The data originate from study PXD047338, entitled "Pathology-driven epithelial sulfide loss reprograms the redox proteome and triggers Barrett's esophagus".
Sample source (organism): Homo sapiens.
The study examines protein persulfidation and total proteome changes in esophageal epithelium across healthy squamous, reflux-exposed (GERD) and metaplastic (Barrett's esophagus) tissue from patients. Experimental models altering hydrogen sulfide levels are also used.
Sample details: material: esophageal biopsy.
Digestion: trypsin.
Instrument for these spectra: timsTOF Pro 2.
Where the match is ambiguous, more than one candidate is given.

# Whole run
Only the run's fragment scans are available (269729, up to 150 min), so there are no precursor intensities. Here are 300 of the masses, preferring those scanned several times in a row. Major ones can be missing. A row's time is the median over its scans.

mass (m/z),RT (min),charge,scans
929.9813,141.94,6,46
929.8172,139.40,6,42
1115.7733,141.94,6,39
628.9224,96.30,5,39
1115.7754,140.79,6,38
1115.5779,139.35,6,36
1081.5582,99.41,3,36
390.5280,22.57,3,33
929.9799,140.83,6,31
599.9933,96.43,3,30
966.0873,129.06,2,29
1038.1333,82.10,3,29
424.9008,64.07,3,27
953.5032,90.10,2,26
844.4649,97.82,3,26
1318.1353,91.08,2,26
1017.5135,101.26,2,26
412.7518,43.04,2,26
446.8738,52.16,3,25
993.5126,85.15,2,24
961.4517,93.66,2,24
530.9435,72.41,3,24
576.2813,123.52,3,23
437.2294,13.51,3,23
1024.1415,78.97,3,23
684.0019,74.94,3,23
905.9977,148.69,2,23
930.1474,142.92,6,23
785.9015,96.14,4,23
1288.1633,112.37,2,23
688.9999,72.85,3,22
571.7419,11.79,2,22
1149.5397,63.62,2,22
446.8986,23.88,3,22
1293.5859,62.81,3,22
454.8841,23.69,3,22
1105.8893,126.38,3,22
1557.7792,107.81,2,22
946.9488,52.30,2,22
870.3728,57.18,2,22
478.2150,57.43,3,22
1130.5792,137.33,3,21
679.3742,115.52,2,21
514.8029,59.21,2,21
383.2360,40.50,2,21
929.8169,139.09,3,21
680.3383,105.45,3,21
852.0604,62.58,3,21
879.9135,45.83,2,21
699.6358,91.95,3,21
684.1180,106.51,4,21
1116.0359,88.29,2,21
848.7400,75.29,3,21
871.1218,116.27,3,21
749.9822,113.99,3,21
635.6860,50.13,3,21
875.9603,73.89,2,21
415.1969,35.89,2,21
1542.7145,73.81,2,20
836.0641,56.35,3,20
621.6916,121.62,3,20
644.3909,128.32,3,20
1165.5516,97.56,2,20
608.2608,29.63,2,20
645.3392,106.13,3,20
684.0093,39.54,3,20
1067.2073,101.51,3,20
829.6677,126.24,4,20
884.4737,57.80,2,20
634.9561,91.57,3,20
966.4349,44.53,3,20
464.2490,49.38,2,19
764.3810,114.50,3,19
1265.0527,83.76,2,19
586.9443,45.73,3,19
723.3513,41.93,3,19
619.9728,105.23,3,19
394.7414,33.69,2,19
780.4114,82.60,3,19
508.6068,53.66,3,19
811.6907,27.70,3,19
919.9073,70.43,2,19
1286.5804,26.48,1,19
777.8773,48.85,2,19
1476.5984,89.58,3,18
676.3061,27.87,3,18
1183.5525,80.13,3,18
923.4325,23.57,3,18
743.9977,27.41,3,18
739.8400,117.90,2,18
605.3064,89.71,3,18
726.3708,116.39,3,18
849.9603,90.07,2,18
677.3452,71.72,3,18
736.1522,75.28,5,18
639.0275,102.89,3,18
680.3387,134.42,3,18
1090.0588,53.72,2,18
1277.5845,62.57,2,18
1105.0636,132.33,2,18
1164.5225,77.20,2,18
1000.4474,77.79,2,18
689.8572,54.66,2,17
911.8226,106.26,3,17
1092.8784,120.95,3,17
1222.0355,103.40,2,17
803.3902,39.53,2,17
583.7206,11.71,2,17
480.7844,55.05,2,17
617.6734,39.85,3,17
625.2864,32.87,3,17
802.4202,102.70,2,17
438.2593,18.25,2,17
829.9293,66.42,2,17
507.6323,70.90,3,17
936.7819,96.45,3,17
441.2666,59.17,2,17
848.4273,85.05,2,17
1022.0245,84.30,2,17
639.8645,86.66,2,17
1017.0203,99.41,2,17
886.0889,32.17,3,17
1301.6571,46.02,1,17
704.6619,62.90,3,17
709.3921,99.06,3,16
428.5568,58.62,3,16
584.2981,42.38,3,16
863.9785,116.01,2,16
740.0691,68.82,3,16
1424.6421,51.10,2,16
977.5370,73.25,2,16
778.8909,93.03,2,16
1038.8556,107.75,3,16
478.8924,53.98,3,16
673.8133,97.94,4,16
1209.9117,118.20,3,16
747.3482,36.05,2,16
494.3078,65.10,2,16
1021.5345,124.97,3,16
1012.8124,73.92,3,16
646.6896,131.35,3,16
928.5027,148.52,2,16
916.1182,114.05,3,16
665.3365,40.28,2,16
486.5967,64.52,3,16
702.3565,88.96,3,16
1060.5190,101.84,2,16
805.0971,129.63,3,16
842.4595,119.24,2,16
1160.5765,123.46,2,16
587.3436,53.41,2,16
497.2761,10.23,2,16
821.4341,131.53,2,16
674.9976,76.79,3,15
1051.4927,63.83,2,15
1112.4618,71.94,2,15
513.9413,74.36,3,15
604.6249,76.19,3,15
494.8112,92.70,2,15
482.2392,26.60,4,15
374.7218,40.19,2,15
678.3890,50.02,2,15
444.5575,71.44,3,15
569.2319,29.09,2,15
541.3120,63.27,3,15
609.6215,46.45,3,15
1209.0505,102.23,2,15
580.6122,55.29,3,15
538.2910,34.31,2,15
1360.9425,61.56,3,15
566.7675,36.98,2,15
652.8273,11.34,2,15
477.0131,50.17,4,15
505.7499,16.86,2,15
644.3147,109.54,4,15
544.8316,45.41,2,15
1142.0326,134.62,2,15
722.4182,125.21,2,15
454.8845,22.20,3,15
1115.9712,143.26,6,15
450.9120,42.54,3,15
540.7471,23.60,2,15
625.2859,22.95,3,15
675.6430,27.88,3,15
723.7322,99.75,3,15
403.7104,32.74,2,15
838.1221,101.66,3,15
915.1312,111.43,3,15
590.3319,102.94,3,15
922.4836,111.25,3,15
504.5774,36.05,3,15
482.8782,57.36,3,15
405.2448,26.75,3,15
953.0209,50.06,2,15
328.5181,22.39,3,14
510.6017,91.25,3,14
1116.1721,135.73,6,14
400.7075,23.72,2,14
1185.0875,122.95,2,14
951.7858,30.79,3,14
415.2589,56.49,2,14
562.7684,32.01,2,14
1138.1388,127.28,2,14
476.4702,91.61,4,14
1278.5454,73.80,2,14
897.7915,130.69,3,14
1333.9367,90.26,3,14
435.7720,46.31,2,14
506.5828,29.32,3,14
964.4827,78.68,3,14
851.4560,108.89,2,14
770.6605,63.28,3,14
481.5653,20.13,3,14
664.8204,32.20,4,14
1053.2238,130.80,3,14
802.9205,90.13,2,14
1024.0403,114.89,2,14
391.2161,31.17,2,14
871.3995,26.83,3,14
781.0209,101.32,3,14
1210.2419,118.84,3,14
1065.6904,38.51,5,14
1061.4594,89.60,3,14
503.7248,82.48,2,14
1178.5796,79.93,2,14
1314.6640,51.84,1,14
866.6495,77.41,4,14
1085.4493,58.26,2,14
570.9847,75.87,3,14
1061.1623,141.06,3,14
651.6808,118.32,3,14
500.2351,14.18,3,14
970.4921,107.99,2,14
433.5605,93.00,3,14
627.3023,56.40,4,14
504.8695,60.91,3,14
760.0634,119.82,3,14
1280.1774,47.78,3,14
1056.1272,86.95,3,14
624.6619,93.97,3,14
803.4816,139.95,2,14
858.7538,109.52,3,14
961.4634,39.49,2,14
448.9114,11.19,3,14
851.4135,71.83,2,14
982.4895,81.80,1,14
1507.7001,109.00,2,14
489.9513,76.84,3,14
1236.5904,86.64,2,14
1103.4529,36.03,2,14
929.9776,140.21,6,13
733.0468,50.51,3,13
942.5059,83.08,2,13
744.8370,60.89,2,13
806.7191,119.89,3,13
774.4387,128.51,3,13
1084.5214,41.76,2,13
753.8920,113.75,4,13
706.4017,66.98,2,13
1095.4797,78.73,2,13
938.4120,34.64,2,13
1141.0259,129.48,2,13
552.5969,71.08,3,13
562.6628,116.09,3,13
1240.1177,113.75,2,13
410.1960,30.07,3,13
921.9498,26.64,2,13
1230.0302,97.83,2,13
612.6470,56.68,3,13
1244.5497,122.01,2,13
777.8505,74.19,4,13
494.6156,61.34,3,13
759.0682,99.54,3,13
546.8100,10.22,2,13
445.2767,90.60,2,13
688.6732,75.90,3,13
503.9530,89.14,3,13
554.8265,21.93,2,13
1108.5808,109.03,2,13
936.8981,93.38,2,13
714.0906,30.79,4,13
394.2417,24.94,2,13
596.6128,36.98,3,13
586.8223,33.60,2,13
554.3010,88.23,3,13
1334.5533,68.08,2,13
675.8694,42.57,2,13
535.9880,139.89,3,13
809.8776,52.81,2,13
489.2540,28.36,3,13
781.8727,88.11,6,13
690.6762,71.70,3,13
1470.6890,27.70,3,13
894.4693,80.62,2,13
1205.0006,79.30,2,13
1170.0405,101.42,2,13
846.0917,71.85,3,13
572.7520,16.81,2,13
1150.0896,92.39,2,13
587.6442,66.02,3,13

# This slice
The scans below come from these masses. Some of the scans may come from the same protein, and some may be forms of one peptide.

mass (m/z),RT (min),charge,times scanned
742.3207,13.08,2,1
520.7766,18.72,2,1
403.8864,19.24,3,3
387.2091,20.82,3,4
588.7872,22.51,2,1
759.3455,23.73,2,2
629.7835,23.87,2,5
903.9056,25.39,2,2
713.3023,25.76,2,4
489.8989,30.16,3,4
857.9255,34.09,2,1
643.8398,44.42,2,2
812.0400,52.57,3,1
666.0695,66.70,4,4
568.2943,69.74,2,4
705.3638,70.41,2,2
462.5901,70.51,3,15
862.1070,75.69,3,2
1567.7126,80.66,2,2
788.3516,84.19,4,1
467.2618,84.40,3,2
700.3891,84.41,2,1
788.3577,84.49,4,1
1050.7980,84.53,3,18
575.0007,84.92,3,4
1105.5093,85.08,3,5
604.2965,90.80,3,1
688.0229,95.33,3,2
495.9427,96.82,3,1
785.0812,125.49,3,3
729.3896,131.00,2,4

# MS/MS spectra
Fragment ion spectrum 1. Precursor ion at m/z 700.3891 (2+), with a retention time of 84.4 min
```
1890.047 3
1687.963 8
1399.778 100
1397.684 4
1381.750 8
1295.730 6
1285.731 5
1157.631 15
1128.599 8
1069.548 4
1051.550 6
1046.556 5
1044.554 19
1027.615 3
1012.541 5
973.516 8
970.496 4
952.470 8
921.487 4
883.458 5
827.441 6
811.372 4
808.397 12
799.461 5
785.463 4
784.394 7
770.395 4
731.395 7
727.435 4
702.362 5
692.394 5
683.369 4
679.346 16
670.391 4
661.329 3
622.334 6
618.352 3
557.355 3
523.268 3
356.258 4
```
Putative IDs:
* NKLAELE(+14.02)EALQK	tentative, 40%
* NKLAELEE(+14.02)ALQK	tentative, 40%
Assignments for the leading candidate: 1399.778 p+ | 1044.554 y9+ | 1157.631 y10+ | 973.516 y8+ | 731.395 y6+ | 827.441 y7-NH3+ | 1285.731 y11+ | 1012.541 b9+

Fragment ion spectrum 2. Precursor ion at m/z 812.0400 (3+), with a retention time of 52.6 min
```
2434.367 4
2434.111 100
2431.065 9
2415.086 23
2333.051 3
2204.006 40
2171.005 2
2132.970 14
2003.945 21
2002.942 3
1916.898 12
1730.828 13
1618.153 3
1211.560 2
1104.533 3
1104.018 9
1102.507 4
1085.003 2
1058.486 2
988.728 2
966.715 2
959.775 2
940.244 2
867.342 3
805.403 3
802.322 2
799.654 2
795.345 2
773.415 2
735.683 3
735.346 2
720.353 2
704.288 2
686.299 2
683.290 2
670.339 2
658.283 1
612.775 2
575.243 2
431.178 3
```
Putative IDs: unidentified

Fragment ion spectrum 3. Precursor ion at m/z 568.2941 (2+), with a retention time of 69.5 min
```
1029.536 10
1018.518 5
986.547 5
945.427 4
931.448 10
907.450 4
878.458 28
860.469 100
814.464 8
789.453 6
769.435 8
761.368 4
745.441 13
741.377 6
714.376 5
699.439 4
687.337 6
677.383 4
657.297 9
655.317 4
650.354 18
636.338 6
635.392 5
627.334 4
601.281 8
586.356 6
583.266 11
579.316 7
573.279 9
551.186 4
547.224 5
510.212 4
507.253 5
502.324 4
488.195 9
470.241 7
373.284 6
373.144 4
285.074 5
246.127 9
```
Putative IDs:
* AWDIAIATM(+15.99)K	good, 90%
Assignments: 860.469 y8-H2O+ | 878.458 y8+ | 650.354 y6+ | 745.441 y7-H2O+ | 814.464 y8-CH4SO+ | 579.316 y5+ | 586.356 y6-CH4SO+ | 699.439 y7-CH4SO+ | 373.144 b3+

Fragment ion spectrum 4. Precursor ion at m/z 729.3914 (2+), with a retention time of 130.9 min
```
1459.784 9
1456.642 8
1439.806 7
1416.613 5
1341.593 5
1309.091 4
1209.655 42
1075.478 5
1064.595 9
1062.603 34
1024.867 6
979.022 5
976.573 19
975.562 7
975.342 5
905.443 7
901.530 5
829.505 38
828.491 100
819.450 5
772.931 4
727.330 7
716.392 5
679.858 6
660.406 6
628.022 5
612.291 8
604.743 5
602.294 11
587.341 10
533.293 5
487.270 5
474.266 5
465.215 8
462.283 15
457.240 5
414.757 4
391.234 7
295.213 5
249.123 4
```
Putative IDs:
* TFFSFPAVVAPFK	firm, 99%
Assignments: 828.491 y8+ | 1209.655 y11+ | 1062.603 y10+ | 612.291 b5-H2O+ | 465.215 b4-H2O+ | 391.234 y3+ | 975.562 y9+ | 660.406 y6+ | 249.123 b2+ | 414.757 y8++

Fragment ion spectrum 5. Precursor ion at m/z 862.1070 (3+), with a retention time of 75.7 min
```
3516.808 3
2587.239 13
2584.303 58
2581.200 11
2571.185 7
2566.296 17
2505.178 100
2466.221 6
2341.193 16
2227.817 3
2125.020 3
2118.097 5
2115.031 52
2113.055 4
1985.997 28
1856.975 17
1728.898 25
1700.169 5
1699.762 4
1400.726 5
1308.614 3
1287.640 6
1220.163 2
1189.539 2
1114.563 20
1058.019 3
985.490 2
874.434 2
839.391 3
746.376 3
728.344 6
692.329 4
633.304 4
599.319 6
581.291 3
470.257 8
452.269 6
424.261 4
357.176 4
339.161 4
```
Putative IDs:
* ENLLEEQGSIALRQEQIDNQTR	firm, 99%
Assignments: 2584.303 p+ | 2115.031 y18+ | 1985.997 y17+ | 1728.898 y15+ | 1114.563 y19++ | 1856.975 y16+ | 2341.193 y20+ | 470.257 b4+ | 1287.640 y10+ | 728.344 b6+ | 1400.726 y11+ | 357.176 b3+ | 633.304 y5+ | 339.161 b3-H2O+ | 581.291 b5-H2O+ | 1058.019 y18++ | 746.376 y6+ | 874.434 y7+

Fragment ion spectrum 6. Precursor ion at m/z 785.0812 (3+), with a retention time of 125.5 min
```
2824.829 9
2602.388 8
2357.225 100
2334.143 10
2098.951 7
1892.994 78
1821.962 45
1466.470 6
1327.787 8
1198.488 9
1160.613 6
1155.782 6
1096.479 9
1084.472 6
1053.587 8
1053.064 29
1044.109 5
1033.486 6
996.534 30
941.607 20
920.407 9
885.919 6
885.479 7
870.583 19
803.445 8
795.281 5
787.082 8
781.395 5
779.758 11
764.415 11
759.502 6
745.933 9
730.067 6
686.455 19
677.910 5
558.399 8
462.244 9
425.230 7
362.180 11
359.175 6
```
Putative IDs:
* M(+15.99)TLVASEDYGDTLAAIQGLLKK	firm, 99%
Assignments: 1892.994 y18+ | 1821.962 y17+ | 996.534 y19++ | 1053.064 y20++ | 941.607 y9+ | 686.455 y6+ | 870.583 y8+ | 362.180 b3+ | 1198.488 b11+ | 745.933 y14++ | 558.399 y5+ | 803.445 y15++ | 1327.787 y13+

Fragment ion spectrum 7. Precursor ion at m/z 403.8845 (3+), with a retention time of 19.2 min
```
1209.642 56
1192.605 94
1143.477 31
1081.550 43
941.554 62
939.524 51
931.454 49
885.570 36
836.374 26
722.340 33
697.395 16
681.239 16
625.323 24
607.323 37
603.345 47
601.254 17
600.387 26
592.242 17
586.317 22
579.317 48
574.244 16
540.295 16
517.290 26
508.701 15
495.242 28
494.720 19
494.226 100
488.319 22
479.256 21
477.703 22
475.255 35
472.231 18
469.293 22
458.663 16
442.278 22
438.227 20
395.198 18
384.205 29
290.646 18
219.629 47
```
Putative IDs:
* LRAEIDNVKK and an aluminium ion in place of three protons (+23.958 Da), position not fixed by the fragments	tentative, 40%
Assignments: 494.226 b4+ | 579.317 a5+ | 603.345 y5+ | 607.323 b5+ | 722.340 b6+ | 836.374 b7+ | 586.317 y5-NH3+ | 488.319 y4+

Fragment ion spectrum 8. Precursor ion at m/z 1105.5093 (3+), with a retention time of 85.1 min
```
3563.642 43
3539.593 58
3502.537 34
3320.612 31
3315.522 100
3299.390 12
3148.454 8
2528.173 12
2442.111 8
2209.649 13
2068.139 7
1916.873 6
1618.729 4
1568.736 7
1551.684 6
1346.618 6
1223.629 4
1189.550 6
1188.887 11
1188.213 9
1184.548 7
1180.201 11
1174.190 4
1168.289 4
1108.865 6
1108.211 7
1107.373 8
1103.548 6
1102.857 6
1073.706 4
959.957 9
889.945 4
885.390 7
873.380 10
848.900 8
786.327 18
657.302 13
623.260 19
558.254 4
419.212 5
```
Putative IDs:
* VAEDLESEGLM(+15.99)AEEVQAVQQQEVYGM(+31.99)MPR	speculative, 20%
* VAEDLESEGLM(+15.99)AEEVQAVQQQEVYGMM(+31.99)PR	speculative, 20%
Assignments for the leading candidate: 623.260 y5+ | 786.327 y6+ | 657.302 b6+ | 873.380 b8+ | 848.900 y14++ | 2442.111 y21+ | 1184.548 y20-NH3++ | 1568.736 y13+ | 885.390 y7+ | 1916.873 b18+ | 1551.684 y13-NH3+ | 1618.729 b15+

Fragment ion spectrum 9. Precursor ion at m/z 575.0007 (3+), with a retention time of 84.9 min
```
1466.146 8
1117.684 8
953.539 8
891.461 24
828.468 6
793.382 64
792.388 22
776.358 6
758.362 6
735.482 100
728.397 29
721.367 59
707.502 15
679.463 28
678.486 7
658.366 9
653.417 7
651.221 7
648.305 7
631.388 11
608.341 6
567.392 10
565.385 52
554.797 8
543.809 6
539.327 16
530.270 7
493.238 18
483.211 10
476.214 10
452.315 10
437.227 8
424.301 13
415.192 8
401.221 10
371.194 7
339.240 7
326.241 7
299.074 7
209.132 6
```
Putative IDs:
* RPVVILGPVADIAM(+15.99)QK	good, 90%
Assignments: 735.482 b7+ | 721.367 y6+ | 565.385 b5+ | 728.397 y7-CH4SO+ | 891.461 y8+ | 792.388 y7+ | 493.238 y4+ | 476.214 y4-NH3+ | 1117.684 b11+ | 437.227 y8-H2O++ | 371.194 ADIA internal

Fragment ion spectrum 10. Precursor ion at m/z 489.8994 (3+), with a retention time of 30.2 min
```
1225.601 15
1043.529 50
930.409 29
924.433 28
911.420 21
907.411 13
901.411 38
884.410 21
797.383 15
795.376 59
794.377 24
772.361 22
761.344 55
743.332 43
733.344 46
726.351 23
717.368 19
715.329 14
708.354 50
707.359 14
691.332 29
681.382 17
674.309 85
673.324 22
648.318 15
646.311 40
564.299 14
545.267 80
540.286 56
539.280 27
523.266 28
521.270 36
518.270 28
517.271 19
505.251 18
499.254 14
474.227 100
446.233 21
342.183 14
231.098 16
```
Putative IDs:
* SRTEAESWYQT(-18.01)K	speculative, 35%
Assignments: 474.227 b4+ | 674.309 b6+ | 545.267 b5+ | 761.344 b7+ | 733.344 a7+ | 743.332 b7-H2O+ | 646.311 a6+ | 521.270 y4+ | 930.409 b8-NH3+ | 794.377 y6+ | 446.233 a4+ | 517.271 a5+ | 707.359 y5+

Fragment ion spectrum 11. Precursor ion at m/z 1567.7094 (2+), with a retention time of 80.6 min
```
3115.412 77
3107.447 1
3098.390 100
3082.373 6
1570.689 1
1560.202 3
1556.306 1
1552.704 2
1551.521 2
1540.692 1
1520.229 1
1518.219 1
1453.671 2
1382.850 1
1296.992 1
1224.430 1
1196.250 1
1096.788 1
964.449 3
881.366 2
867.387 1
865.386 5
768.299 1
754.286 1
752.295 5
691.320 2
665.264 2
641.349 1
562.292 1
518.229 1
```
Putative IDs:
* M(+15.99)FFDAELSQMQTHVSDTSVVLSM(+15.99)DNNR	tentative, 60%
* MFFDAELSQM(+15.99)QTHVSDTSVVLSM(+15.99)DNNR	speculative, 25%
Assignments for the leading candidate: 865.386 y7+ | 752.295 y6+ | 964.449 y8+ | 1552.704 y14+ | 665.264 y5+ | 518.229 y4+

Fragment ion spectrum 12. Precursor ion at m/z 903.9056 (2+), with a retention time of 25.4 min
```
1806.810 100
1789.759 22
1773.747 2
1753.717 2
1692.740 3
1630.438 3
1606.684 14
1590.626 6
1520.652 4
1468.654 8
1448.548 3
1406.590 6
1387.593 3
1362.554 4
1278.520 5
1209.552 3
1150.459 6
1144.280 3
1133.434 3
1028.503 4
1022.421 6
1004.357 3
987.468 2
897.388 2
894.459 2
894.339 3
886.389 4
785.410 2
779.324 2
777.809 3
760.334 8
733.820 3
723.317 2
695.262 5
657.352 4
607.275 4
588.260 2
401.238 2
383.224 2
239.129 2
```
Putative IDs:
* SLSLQQQQDGDNGDSSK	firm, 99%
Assignments: 1806.810 p+ | 1606.684 y15+ | 1468.654 b14-H2O+ | 760.334 y14++ | 1022.421 y10+ | 1150.459 y11+ | 1406.590 y13+ | 1278.520 y12+ | 607.275 y6+ | 657.352 b6+ | 1028.503 b9+ | 894.339 y9+ | 1133.434 y11-NH3+ | 779.324 y8+ | 785.410 b7+ | 383.224 b4-H2O+ | 401.238 b4+

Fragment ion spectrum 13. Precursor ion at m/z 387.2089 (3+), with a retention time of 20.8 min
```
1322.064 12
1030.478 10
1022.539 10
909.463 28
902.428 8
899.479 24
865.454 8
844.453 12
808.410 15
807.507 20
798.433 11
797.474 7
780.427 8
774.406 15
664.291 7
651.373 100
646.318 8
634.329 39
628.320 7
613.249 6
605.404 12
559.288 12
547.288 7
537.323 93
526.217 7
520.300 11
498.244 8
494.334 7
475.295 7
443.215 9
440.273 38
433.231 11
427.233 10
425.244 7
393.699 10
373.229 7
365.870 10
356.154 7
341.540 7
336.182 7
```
Putative IDs:
* M(+15.99)LTFNPHKR	firm, 99%
Assignments: 537.323 y4+ | 440.273 y3+ | 899.479 y7+ | 559.288 b5-CH4SO+ | 798.433 y6+ | 520.300 y4-NH3+ | 365.870 p-CH4SO+++

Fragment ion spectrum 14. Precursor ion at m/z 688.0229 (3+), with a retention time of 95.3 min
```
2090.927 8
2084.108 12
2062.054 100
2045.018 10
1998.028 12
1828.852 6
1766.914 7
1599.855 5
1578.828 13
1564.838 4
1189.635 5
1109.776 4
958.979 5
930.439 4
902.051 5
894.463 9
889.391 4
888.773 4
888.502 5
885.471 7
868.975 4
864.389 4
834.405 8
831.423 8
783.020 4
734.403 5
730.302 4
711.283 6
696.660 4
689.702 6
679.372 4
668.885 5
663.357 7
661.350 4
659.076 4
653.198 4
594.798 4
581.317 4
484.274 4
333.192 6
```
Putative IDs:
* M(+15.99)KQVEELYHSLLELGEK	tentative, 60%
Assignments: 2062.054 p+ | 888.502 y8+

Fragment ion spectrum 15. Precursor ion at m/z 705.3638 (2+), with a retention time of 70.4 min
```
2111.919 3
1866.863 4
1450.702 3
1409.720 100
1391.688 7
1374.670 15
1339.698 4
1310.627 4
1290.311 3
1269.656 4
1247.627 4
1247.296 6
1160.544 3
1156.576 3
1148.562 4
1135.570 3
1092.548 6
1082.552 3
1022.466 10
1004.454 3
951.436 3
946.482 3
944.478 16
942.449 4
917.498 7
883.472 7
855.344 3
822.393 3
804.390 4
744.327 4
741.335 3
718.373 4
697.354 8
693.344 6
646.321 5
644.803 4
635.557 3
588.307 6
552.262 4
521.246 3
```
Putative IDs:
* NKLAELEEALQK with an aluminium ion in place of three protons (+23.958 Da) (unlocalised)	tentative, 40%
Assignments: 1409.720 p+ | 1022.466 b9+ | 1135.570 b10+ | 951.436 b8+ | 1004.454 b9-H2O+ | 741.335 y6+

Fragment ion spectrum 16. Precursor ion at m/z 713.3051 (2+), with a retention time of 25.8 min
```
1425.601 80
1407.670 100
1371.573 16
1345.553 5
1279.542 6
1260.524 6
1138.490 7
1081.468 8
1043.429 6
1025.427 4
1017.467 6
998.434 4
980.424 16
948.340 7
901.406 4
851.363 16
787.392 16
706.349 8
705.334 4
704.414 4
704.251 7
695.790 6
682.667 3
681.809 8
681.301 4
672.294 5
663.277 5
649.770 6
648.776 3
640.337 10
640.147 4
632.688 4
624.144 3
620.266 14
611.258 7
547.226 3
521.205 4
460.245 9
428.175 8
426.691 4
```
Putative IDs:
* EGTGTEM(+15.99)PM(+15.99)IGDR	firm, 99%
Assignments: 851.363 y7+ | 980.424 y8+ | 620.266 y11++ | 640.337 y6-CH4SO+ | 460.245 y4+ | 1081.468 y9+ | 428.175 b5-H2O+ | 948.340 b9-H2O+ | 1138.490 y10+ | 704.251 b7-H2O+ | 611.258 y11-H2O++ | 1279.542 y12-NH3+ | 681.301 p-CH4SO++ | 648.776 y12++

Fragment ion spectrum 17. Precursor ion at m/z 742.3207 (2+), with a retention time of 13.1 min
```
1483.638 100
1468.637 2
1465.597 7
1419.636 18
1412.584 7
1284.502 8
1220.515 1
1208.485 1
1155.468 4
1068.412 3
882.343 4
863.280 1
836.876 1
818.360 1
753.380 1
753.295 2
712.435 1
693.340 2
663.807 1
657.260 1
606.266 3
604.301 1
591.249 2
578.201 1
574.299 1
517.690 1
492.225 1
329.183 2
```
Putative IDs:
* AKESWEM(+15.99)NSEEK	firm, 99%
Assignments: 1284.502 y10+ | 1412.584 y11+ | 882.343 y7+ | 1155.468 y9+ | 606.266 y5+ | 1068.412 y8+ | 329.183 b3+ | 753.295 y6+ | 1208.485 b10+ | 492.225 y4+

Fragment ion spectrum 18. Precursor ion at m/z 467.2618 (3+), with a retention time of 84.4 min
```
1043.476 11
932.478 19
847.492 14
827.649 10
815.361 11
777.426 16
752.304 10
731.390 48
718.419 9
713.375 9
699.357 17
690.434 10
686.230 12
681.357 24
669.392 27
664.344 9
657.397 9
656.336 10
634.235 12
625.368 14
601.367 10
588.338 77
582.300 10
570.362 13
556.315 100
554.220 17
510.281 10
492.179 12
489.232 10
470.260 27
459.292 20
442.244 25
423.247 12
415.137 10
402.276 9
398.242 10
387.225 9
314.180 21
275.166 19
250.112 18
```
Putative IDs:
* NKLAELE(+14.02)EALQK	speculative, 35%
Assignments: 556.315 b5+ | 588.338 y5+ | 731.390 y6+ | 669.392 b6+ | 459.292 y4+ | 275.166 y2+ | 713.375 y6-H2O+

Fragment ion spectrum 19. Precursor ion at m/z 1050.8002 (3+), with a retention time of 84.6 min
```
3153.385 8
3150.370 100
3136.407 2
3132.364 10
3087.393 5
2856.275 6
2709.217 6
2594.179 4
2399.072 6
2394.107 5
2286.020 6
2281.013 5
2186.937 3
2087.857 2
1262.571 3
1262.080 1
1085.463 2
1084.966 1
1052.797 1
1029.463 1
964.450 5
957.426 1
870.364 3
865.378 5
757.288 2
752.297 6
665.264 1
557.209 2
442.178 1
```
Putative IDs:
* MFFDAELSQM(+31.99)QTHVSDTSVVLSM(+15.99)DNNR	speculative, 15%
* M(+31.99)FFDAELSQMQTHVSDTSVVLSM(+15.99)DNNR	speculative, 15%
Assignments for the leading candidate: 3150.370 p+ | 2399.072 b21+ | 2286.020 b20+ | 752.297 y6+ | 865.378 y7+ | 964.450 y8+ | 2186.937 b19+ | 1085.463 b19-NH3++ | 2087.857 b18+ | 1084.966 b19-H2O++ | 1029.463 p-CH4SO+++ | 665.264 y5+

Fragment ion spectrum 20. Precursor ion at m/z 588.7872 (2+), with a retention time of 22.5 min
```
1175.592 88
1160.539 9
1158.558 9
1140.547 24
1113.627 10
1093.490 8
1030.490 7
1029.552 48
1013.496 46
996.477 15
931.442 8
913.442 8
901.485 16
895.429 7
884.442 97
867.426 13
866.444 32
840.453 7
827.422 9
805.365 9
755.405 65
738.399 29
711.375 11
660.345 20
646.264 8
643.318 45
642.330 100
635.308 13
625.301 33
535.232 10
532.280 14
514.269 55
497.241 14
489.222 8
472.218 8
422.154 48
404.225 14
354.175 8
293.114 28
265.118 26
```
Putative IDs:
* YEELQQT(-18.01)AGR	tentative, 55%
Assignments: 642.330 y6+ | 884.442 y8+ | 755.405 y7+ | 514.269 y5+ | 422.154 b3+ | 1013.496 y9+ | 625.301 y6-NH3+ | 866.444 y8-H2O+ | 738.399 y7-NH3+ | 293.114 b2+ | 265.118 a2+ | 996.477 y9-NH3+ | 497.241 y5-NH3+ | 867.426 y8-NH3+ | 535.232 b4+ | 646.264 b5-NH3+

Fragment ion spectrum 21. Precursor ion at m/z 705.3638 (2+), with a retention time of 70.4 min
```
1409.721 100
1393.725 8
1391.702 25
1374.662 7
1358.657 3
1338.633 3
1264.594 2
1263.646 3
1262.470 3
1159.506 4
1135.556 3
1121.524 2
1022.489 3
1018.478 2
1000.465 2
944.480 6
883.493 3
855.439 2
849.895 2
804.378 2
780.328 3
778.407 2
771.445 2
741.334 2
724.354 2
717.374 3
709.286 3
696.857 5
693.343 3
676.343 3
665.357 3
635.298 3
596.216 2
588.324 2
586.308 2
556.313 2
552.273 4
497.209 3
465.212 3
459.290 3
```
Putative IDs:
* NKLAELEEALQK and an aluminium ion in place of three protons (+23.958 Da), position not fixed by the fragments	tentative, 40%
Assignments: 1409.721 p+ | 696.857 p-NH3++ | 1135.556 b10+ | 1022.489 b9+ | 459.290 y4+ | 741.334 y6+ | 556.313 b5+ | 588.324 y5+ | 804.378 b7-H2O+

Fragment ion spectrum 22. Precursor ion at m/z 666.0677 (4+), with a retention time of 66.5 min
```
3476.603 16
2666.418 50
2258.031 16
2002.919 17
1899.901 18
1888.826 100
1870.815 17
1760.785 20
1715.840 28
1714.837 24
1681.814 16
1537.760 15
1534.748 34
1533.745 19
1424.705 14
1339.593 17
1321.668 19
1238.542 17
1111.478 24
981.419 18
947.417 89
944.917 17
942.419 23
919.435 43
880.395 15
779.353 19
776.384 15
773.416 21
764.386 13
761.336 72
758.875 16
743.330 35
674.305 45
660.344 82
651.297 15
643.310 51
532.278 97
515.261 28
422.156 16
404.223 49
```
Putative IDs:
* SRTEAESWYQTKYEELQQTAGR	firm, 99%
Assignments: 1888.826 b15+ | 532.278 y5+ | 947.417 b8+ | 660.344 y6+ | 761.336 b7+ | 643.310 y6-NH3+ | 404.223 y4+ | 674.305 b6+ | 743.330 b7-H2O+ | 1534.748 y13-NH3+ | 515.261 y5-NH3+ | 1715.840 y14+ isotope | 1714.837 y14+ | 773.416 y7+ | 1533.745 y13-H2O+ | 1339.593 b11+ | 1238.542 b10+ | 944.917 b15++ | 1870.815 b15-H2O+ | 2258.031 b18+ | 422.156 YEE internal | 776.384 y13++ | 880.395 b14++

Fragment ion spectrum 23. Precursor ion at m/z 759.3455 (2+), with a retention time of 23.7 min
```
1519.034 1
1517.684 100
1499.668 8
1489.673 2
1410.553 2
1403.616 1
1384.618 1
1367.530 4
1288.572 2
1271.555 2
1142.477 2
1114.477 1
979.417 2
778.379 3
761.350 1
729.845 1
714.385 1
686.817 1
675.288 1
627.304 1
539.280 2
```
Putative IDs:
* SRTEAESW(+31.99)YQTK	tentative, 40%
Assignments: 1517.684 p+ | 1142.477 b9+ | 979.417 b8+ | 539.280 y4+ | 1114.477 a9+ | 761.350 b7+

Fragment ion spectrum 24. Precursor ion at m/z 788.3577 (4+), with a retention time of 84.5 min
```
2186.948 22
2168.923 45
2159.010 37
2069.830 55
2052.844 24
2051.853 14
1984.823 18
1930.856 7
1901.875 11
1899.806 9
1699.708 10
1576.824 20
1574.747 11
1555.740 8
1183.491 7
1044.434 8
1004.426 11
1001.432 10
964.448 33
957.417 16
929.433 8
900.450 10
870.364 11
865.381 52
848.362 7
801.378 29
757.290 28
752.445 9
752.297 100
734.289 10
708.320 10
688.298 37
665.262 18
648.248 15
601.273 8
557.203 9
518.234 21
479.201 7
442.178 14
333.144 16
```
Putative IDs:
* MFFDAELSQM(+31.99)QTHVSDTSVVLSM(+15.99)DNNR	speculative, 25%
* M(+31.99)FFDAELSQMQTHVSDTSVVLSM(+15.99)DNNR	speculative, 10%
Assignments for the leading candidate: 752.297 y6+ | 2069.830 b18-H2O+ | 865.381 y7+ | 2168.923 b19-H2O+ | 688.298 y6-CH4SO+ | 964.448 y8+ | 801.378 y7-CH4SO+ | 2186.948 b19+ | 518.234 y4+ | 665.262 y5+ | 648.248 y5-NH3+ | 1901.875 y17-NH3+ | 734.289 y6-H2O+ | 900.450 y8-CH4SO+ | 1899.806 b16+ | 1044.434 b18++ | 848.362 y7-NH3+

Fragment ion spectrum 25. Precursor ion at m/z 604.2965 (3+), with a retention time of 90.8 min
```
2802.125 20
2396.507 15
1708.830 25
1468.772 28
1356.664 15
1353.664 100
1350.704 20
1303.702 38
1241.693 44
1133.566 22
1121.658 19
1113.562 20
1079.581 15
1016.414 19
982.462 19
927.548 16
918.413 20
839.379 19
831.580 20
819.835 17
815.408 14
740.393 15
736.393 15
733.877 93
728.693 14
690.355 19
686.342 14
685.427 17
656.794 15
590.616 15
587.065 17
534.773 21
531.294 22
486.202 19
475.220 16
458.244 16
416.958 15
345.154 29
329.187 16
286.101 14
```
Putative IDs:
* TGWLLDGTKFDSSLDR	tentative, 50%
Assignments: 1353.664 y12+ | 733.877 y13++ | 345.154 b3+ | 534.773 y9++ | 839.379 y7+ | 458.244 b4+ | 686.342 b6+

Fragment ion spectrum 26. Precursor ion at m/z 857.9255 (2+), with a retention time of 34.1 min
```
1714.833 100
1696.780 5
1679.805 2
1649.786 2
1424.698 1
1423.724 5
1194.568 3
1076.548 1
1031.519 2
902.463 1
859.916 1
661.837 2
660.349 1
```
Putative IDs:
* YQTKYEELQQTAGR	good, 90%
Assignments: 1714.833 p+ | 1423.724 y12+ | 1194.568 y10+ | 661.837 y11++ | 1031.519 y9+ | 902.463 y8+ | 660.349 y6+

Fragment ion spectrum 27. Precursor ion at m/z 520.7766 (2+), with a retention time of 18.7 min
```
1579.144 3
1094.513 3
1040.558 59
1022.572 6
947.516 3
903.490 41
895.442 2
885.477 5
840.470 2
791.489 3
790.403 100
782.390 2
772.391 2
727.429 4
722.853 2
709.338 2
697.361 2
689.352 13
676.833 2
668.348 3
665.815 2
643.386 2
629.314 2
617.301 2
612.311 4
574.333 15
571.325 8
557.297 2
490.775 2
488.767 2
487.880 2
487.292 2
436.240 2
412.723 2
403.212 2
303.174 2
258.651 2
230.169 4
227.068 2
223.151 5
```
Putative IDs:
* HITDSGLAAR	firm, 99%
Assignments: 790.403 y8+ | 903.490 y9+ | 574.333 y6+ | 689.352 y7+ | 223.151 a2+ | 885.477 y9-H2O+ | 772.391 y8-H2O+ | 487.292 y5+ | 557.297 y6-NH3+

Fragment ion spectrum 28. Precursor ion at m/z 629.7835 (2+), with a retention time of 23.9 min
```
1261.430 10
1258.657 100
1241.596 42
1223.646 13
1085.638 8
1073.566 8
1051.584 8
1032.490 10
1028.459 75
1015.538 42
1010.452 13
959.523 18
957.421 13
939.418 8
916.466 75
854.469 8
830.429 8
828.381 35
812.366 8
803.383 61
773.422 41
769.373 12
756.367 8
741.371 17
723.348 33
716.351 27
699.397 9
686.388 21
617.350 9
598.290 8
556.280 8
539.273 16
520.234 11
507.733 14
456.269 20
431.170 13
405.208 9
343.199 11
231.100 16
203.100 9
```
Putative IDs:
* TEAESW(+15.99)YQTK	good, 90%
Assignments: 1028.459 y8+ | 828.381 y6+ | 723.348 y5-H2O+ | 741.371 y5+ | 539.273 y4+ | 231.100 b2+ | 431.170 b4+ | 957.421 y7+ | 1010.452 y8-H2O+ | 203.100 a2+ | 939.418 y7-H2O+

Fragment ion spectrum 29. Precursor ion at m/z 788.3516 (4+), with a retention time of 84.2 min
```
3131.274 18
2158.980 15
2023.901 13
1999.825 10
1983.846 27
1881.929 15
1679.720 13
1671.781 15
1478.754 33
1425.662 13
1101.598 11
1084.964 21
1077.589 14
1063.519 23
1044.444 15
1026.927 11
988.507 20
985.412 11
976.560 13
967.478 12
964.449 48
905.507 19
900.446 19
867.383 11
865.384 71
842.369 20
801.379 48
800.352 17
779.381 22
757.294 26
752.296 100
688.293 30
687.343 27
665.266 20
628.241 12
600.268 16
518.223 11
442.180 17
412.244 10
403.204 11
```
Putative IDs:
* MFFDAELSQM(+31.99)QTHVSDTSVVLSM(+15.99)DNNR	speculative, 25%
* M(+31.99)FFDAELSQMQTHVSDTSVVLSM(+15.99)DNNR	speculative, 10%
Assignments for the leading candidate: 752.296 y6+ | 865.384 y7+ | 801.379 y7-CH4SO+ | 964.449 y8+ | 1063.519 y9+ | 1084.964 b19-H2O++ | 665.266 y5+ | 900.446 y8-CH4SO+ | 1044.444 b18++ | 1671.781 y15-H2O+ | 1679.720 b14-H2O+ | 403.204 y3+

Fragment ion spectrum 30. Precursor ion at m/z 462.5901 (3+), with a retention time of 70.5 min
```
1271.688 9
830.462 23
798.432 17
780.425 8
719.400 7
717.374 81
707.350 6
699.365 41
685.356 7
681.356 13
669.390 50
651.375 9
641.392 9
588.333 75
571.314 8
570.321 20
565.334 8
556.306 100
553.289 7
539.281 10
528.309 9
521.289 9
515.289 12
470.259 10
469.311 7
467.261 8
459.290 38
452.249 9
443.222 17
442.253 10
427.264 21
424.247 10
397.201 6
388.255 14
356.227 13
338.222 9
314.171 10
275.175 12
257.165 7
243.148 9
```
Putative IDs:
* NKLAELEEALQK	firm, 99%
Assignments: 556.306 b5+ | 717.374 y6+ | 588.333 y5+ | 669.390 b6+ | 699.365 y6-H2O+ | 459.290 y4+ | 830.462 y7+ | 427.264 b4+ | 570.321 y5-H2O+ | 798.432 b7+ | 388.255 y3+ | 356.227 b3+ | 539.281 b5-NH3+ | 314.171 LAE internal | 651.375 b6-H2O+ | 641.392 a6+ | 528.309 a5+ | 780.425 b7-H2O+

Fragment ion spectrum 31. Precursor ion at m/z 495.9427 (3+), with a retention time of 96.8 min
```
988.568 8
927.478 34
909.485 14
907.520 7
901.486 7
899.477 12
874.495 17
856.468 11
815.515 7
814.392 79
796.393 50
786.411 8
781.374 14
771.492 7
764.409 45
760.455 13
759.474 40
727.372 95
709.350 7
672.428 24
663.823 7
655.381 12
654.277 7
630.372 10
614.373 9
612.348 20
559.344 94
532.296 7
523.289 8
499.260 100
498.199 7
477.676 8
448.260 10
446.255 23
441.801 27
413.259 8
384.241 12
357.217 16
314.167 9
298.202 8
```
Putative IDs:
* RNLDLDSIIAEVK	firm, 99%
Assignments: 499.260 b4+ | 727.372 b6+ | 559.344 y5+ | 814.392 b7+ | 796.393 b7-H2O+ | 759.474 y7+ | 927.478 b8+ | 672.428 y6+ | 446.255 y4+ | 612.348 b5+ | 874.495 y8+ | 357.217 y3-H2O+ | 909.485 b8-H2O+ | 384.241 b3+ | 856.468 y8-H2O+ | 786.411 a7+ | 709.350 b6-H2O+

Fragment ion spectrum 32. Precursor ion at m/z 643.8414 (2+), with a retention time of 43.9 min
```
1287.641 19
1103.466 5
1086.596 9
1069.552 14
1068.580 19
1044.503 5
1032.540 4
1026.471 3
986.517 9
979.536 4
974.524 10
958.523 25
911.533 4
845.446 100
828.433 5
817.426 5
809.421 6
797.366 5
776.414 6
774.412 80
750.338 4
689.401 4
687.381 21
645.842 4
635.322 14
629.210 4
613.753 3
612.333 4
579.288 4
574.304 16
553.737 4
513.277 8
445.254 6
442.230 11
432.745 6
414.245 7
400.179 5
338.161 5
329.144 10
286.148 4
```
Putative IDs:
* AEQLASLEAAQR	firm, 99%
Assignments: 845.446 y8+ | 774.412 y7+ | 958.523 y9+ | 687.381 y6+ | 1068.580 y10-H2O+ | 574.304 y5+ | 1069.552 y10-NH3+ | 635.322 p-NH3++ | 442.230 b4+ | 329.144 b3+ | 1086.596 y10+ | 513.277 b5+ | 445.254 y4+ | 828.433 y8-NH3+ | 286.148 y2-NH3+

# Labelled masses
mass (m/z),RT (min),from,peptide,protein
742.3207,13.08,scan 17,AKESWEM(+15.99)NSEEK,FKBP4
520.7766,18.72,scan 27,HITDSGLAAR,TJP3
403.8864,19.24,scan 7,LRAEIDNVKK + an aluminium ion in place of three protons (+23.958 Da) (site open) (only a guess),"KRT5 (or a close relative), a contaminant, if the peptide is right"
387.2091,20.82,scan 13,M(+15.99)LTFNPHKR,MAPK1 (or a close relative)
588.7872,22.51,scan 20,YEELQQT(-18.01)AGR (uncertain),"KRT5 (or a close relative), a contaminant, if the peptide is right"
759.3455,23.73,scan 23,SRTEAESW(+31.99)YQTK (only a guess),"KRT5 (or a close relative), a contaminant, if the peptide is right"
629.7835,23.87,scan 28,TEAESW(+15.99)YQTK,"KRT5 (or a close relative), a contaminant"
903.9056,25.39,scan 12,SLSLQQQQDGDNGDSSK,USP47
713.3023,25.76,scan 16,EGTGTEM(+15.99)PM(+15.99)IGDR,FKBP4
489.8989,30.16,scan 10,SRTEAESWYQT(-18.01)K (only a guess),"KRT5 (or a close relative), a contaminant, if the peptide is right"
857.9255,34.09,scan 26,YQTKYEELQQTAGR,"KRT5 (or a close relative), a contaminant"
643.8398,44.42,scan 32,AEQLASLEAAQR,TJP3
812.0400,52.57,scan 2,unknown,-
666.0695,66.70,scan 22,SRTEAESWYQTKYEELQQTAGR,"KRT5 (or a close relative), a contaminant"
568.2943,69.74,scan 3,AWDIAIATM(+15.99)K,FKBP4
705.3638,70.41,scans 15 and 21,"NKLAELEEALQK and an aluminium ion in place of three protons (+23.958 Da), position not fixed by the fragments (only a guess)","KRT5 (or a close relative), a contaminant, if the peptide is right"
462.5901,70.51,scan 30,NKLAELEEALQK,"KRT5 (or a close relative), a contaminant"
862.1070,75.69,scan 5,ENLLEEQGSIALRQEQIDNQTR,SPTAN1
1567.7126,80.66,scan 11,M(+15.99)FFDAELSQMQTHVSDTSVVLSM(+15.99)DNNR (site uncertain),"KRT5 (or a close relative), a contaminant"
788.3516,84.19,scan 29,MFFDAELSQM(+31.99)QTHVSDTSVVLSM(+15.99)DNNR (only a guess),"KRT5 (or a close relative), a contaminant, if the peptide is right"
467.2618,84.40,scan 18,NKLAELE(+14.02)EALQK (only a guess),"KRT5 (or a close relative), a contaminant, if the peptide is right"
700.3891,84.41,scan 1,NKLAELE(+14.02)EALQK (site uncertain),"KRT5 (or a close relative), a contaminant"
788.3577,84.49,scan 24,MFFDAELSQM(+31.99)QTHVSDTSVVLSM(+15.99)DNNR (only a guess),"KRT5 (or a close relative), a contaminant, if the peptide is right"
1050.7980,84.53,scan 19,MFFDAELSQM(+31.99)QTHVSDTSVVLSM(+15.99)DNNR (only a guess),"KRT5 (or a close relative), a contaminant, if the peptide is right"
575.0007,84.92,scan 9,RPVVILGPVADIAM(+15.99)QK,TJP3
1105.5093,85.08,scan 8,VAEDLESEGLM(+15.99)AEEVQAVQQQEVYGM(+31.99)MPR (only a guess),"SPTAN1, if the peptide is right"
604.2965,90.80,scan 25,TGWLLDGTKFDSSLDR (uncertain),"FKBP4, if the peptide is right"
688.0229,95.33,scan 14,M(+15.99)KQVEELYHSLLELGEK (uncertain),"SPTAN1, if the peptide is right"
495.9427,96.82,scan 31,RNLDLDSIIAEVK,"KRT5 (or a close relative), a contaminant"
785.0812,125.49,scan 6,M(+15.99)TLVASEDYGDTLAAIQGLLKK,SPTAN1
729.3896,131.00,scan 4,TFFSFPAVVAPFK,GARS1

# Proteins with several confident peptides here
- Scans 1, 11, 22, 26, 28, 30 and 31: 6 peptides of Keratin, type II cytoskeletal 5 (KRT5, P13647), a common contaminant. These scans cover residues 305-343, 353-374 and 430-441 of its 590 residues. 1 of the peptides could also come from a close relative. Scans 7, 10, 15, 18, 19, 20, 21, 23, 24 and 29 may belong here too.
- Scans 3, 16 and 17: 3 peptides of Peptidyl-prolyl cis-trans isomerase FKBP4 (FKBP4, Q02790). These scans cover residues 40-52, 89-98 and 255-266 of its 459 residues. Scan 25 may belong here too.
- Scans 5 and 6: 2 peptides of Spectrin alpha chain, non-erythrocytic 1 (SPTAN1, Q13813). These scans cover residues 1033-1054 and 1890-1911 of its 2472 residues. Scans 8 and 14 may belong here too.
- Scans 9, 27 and 32: 3 peptides of Tight junction protein ZO-3 (TJP3, O95049). These scans cover residues 218-227, 545-556 and 619-634 of its 919 residues.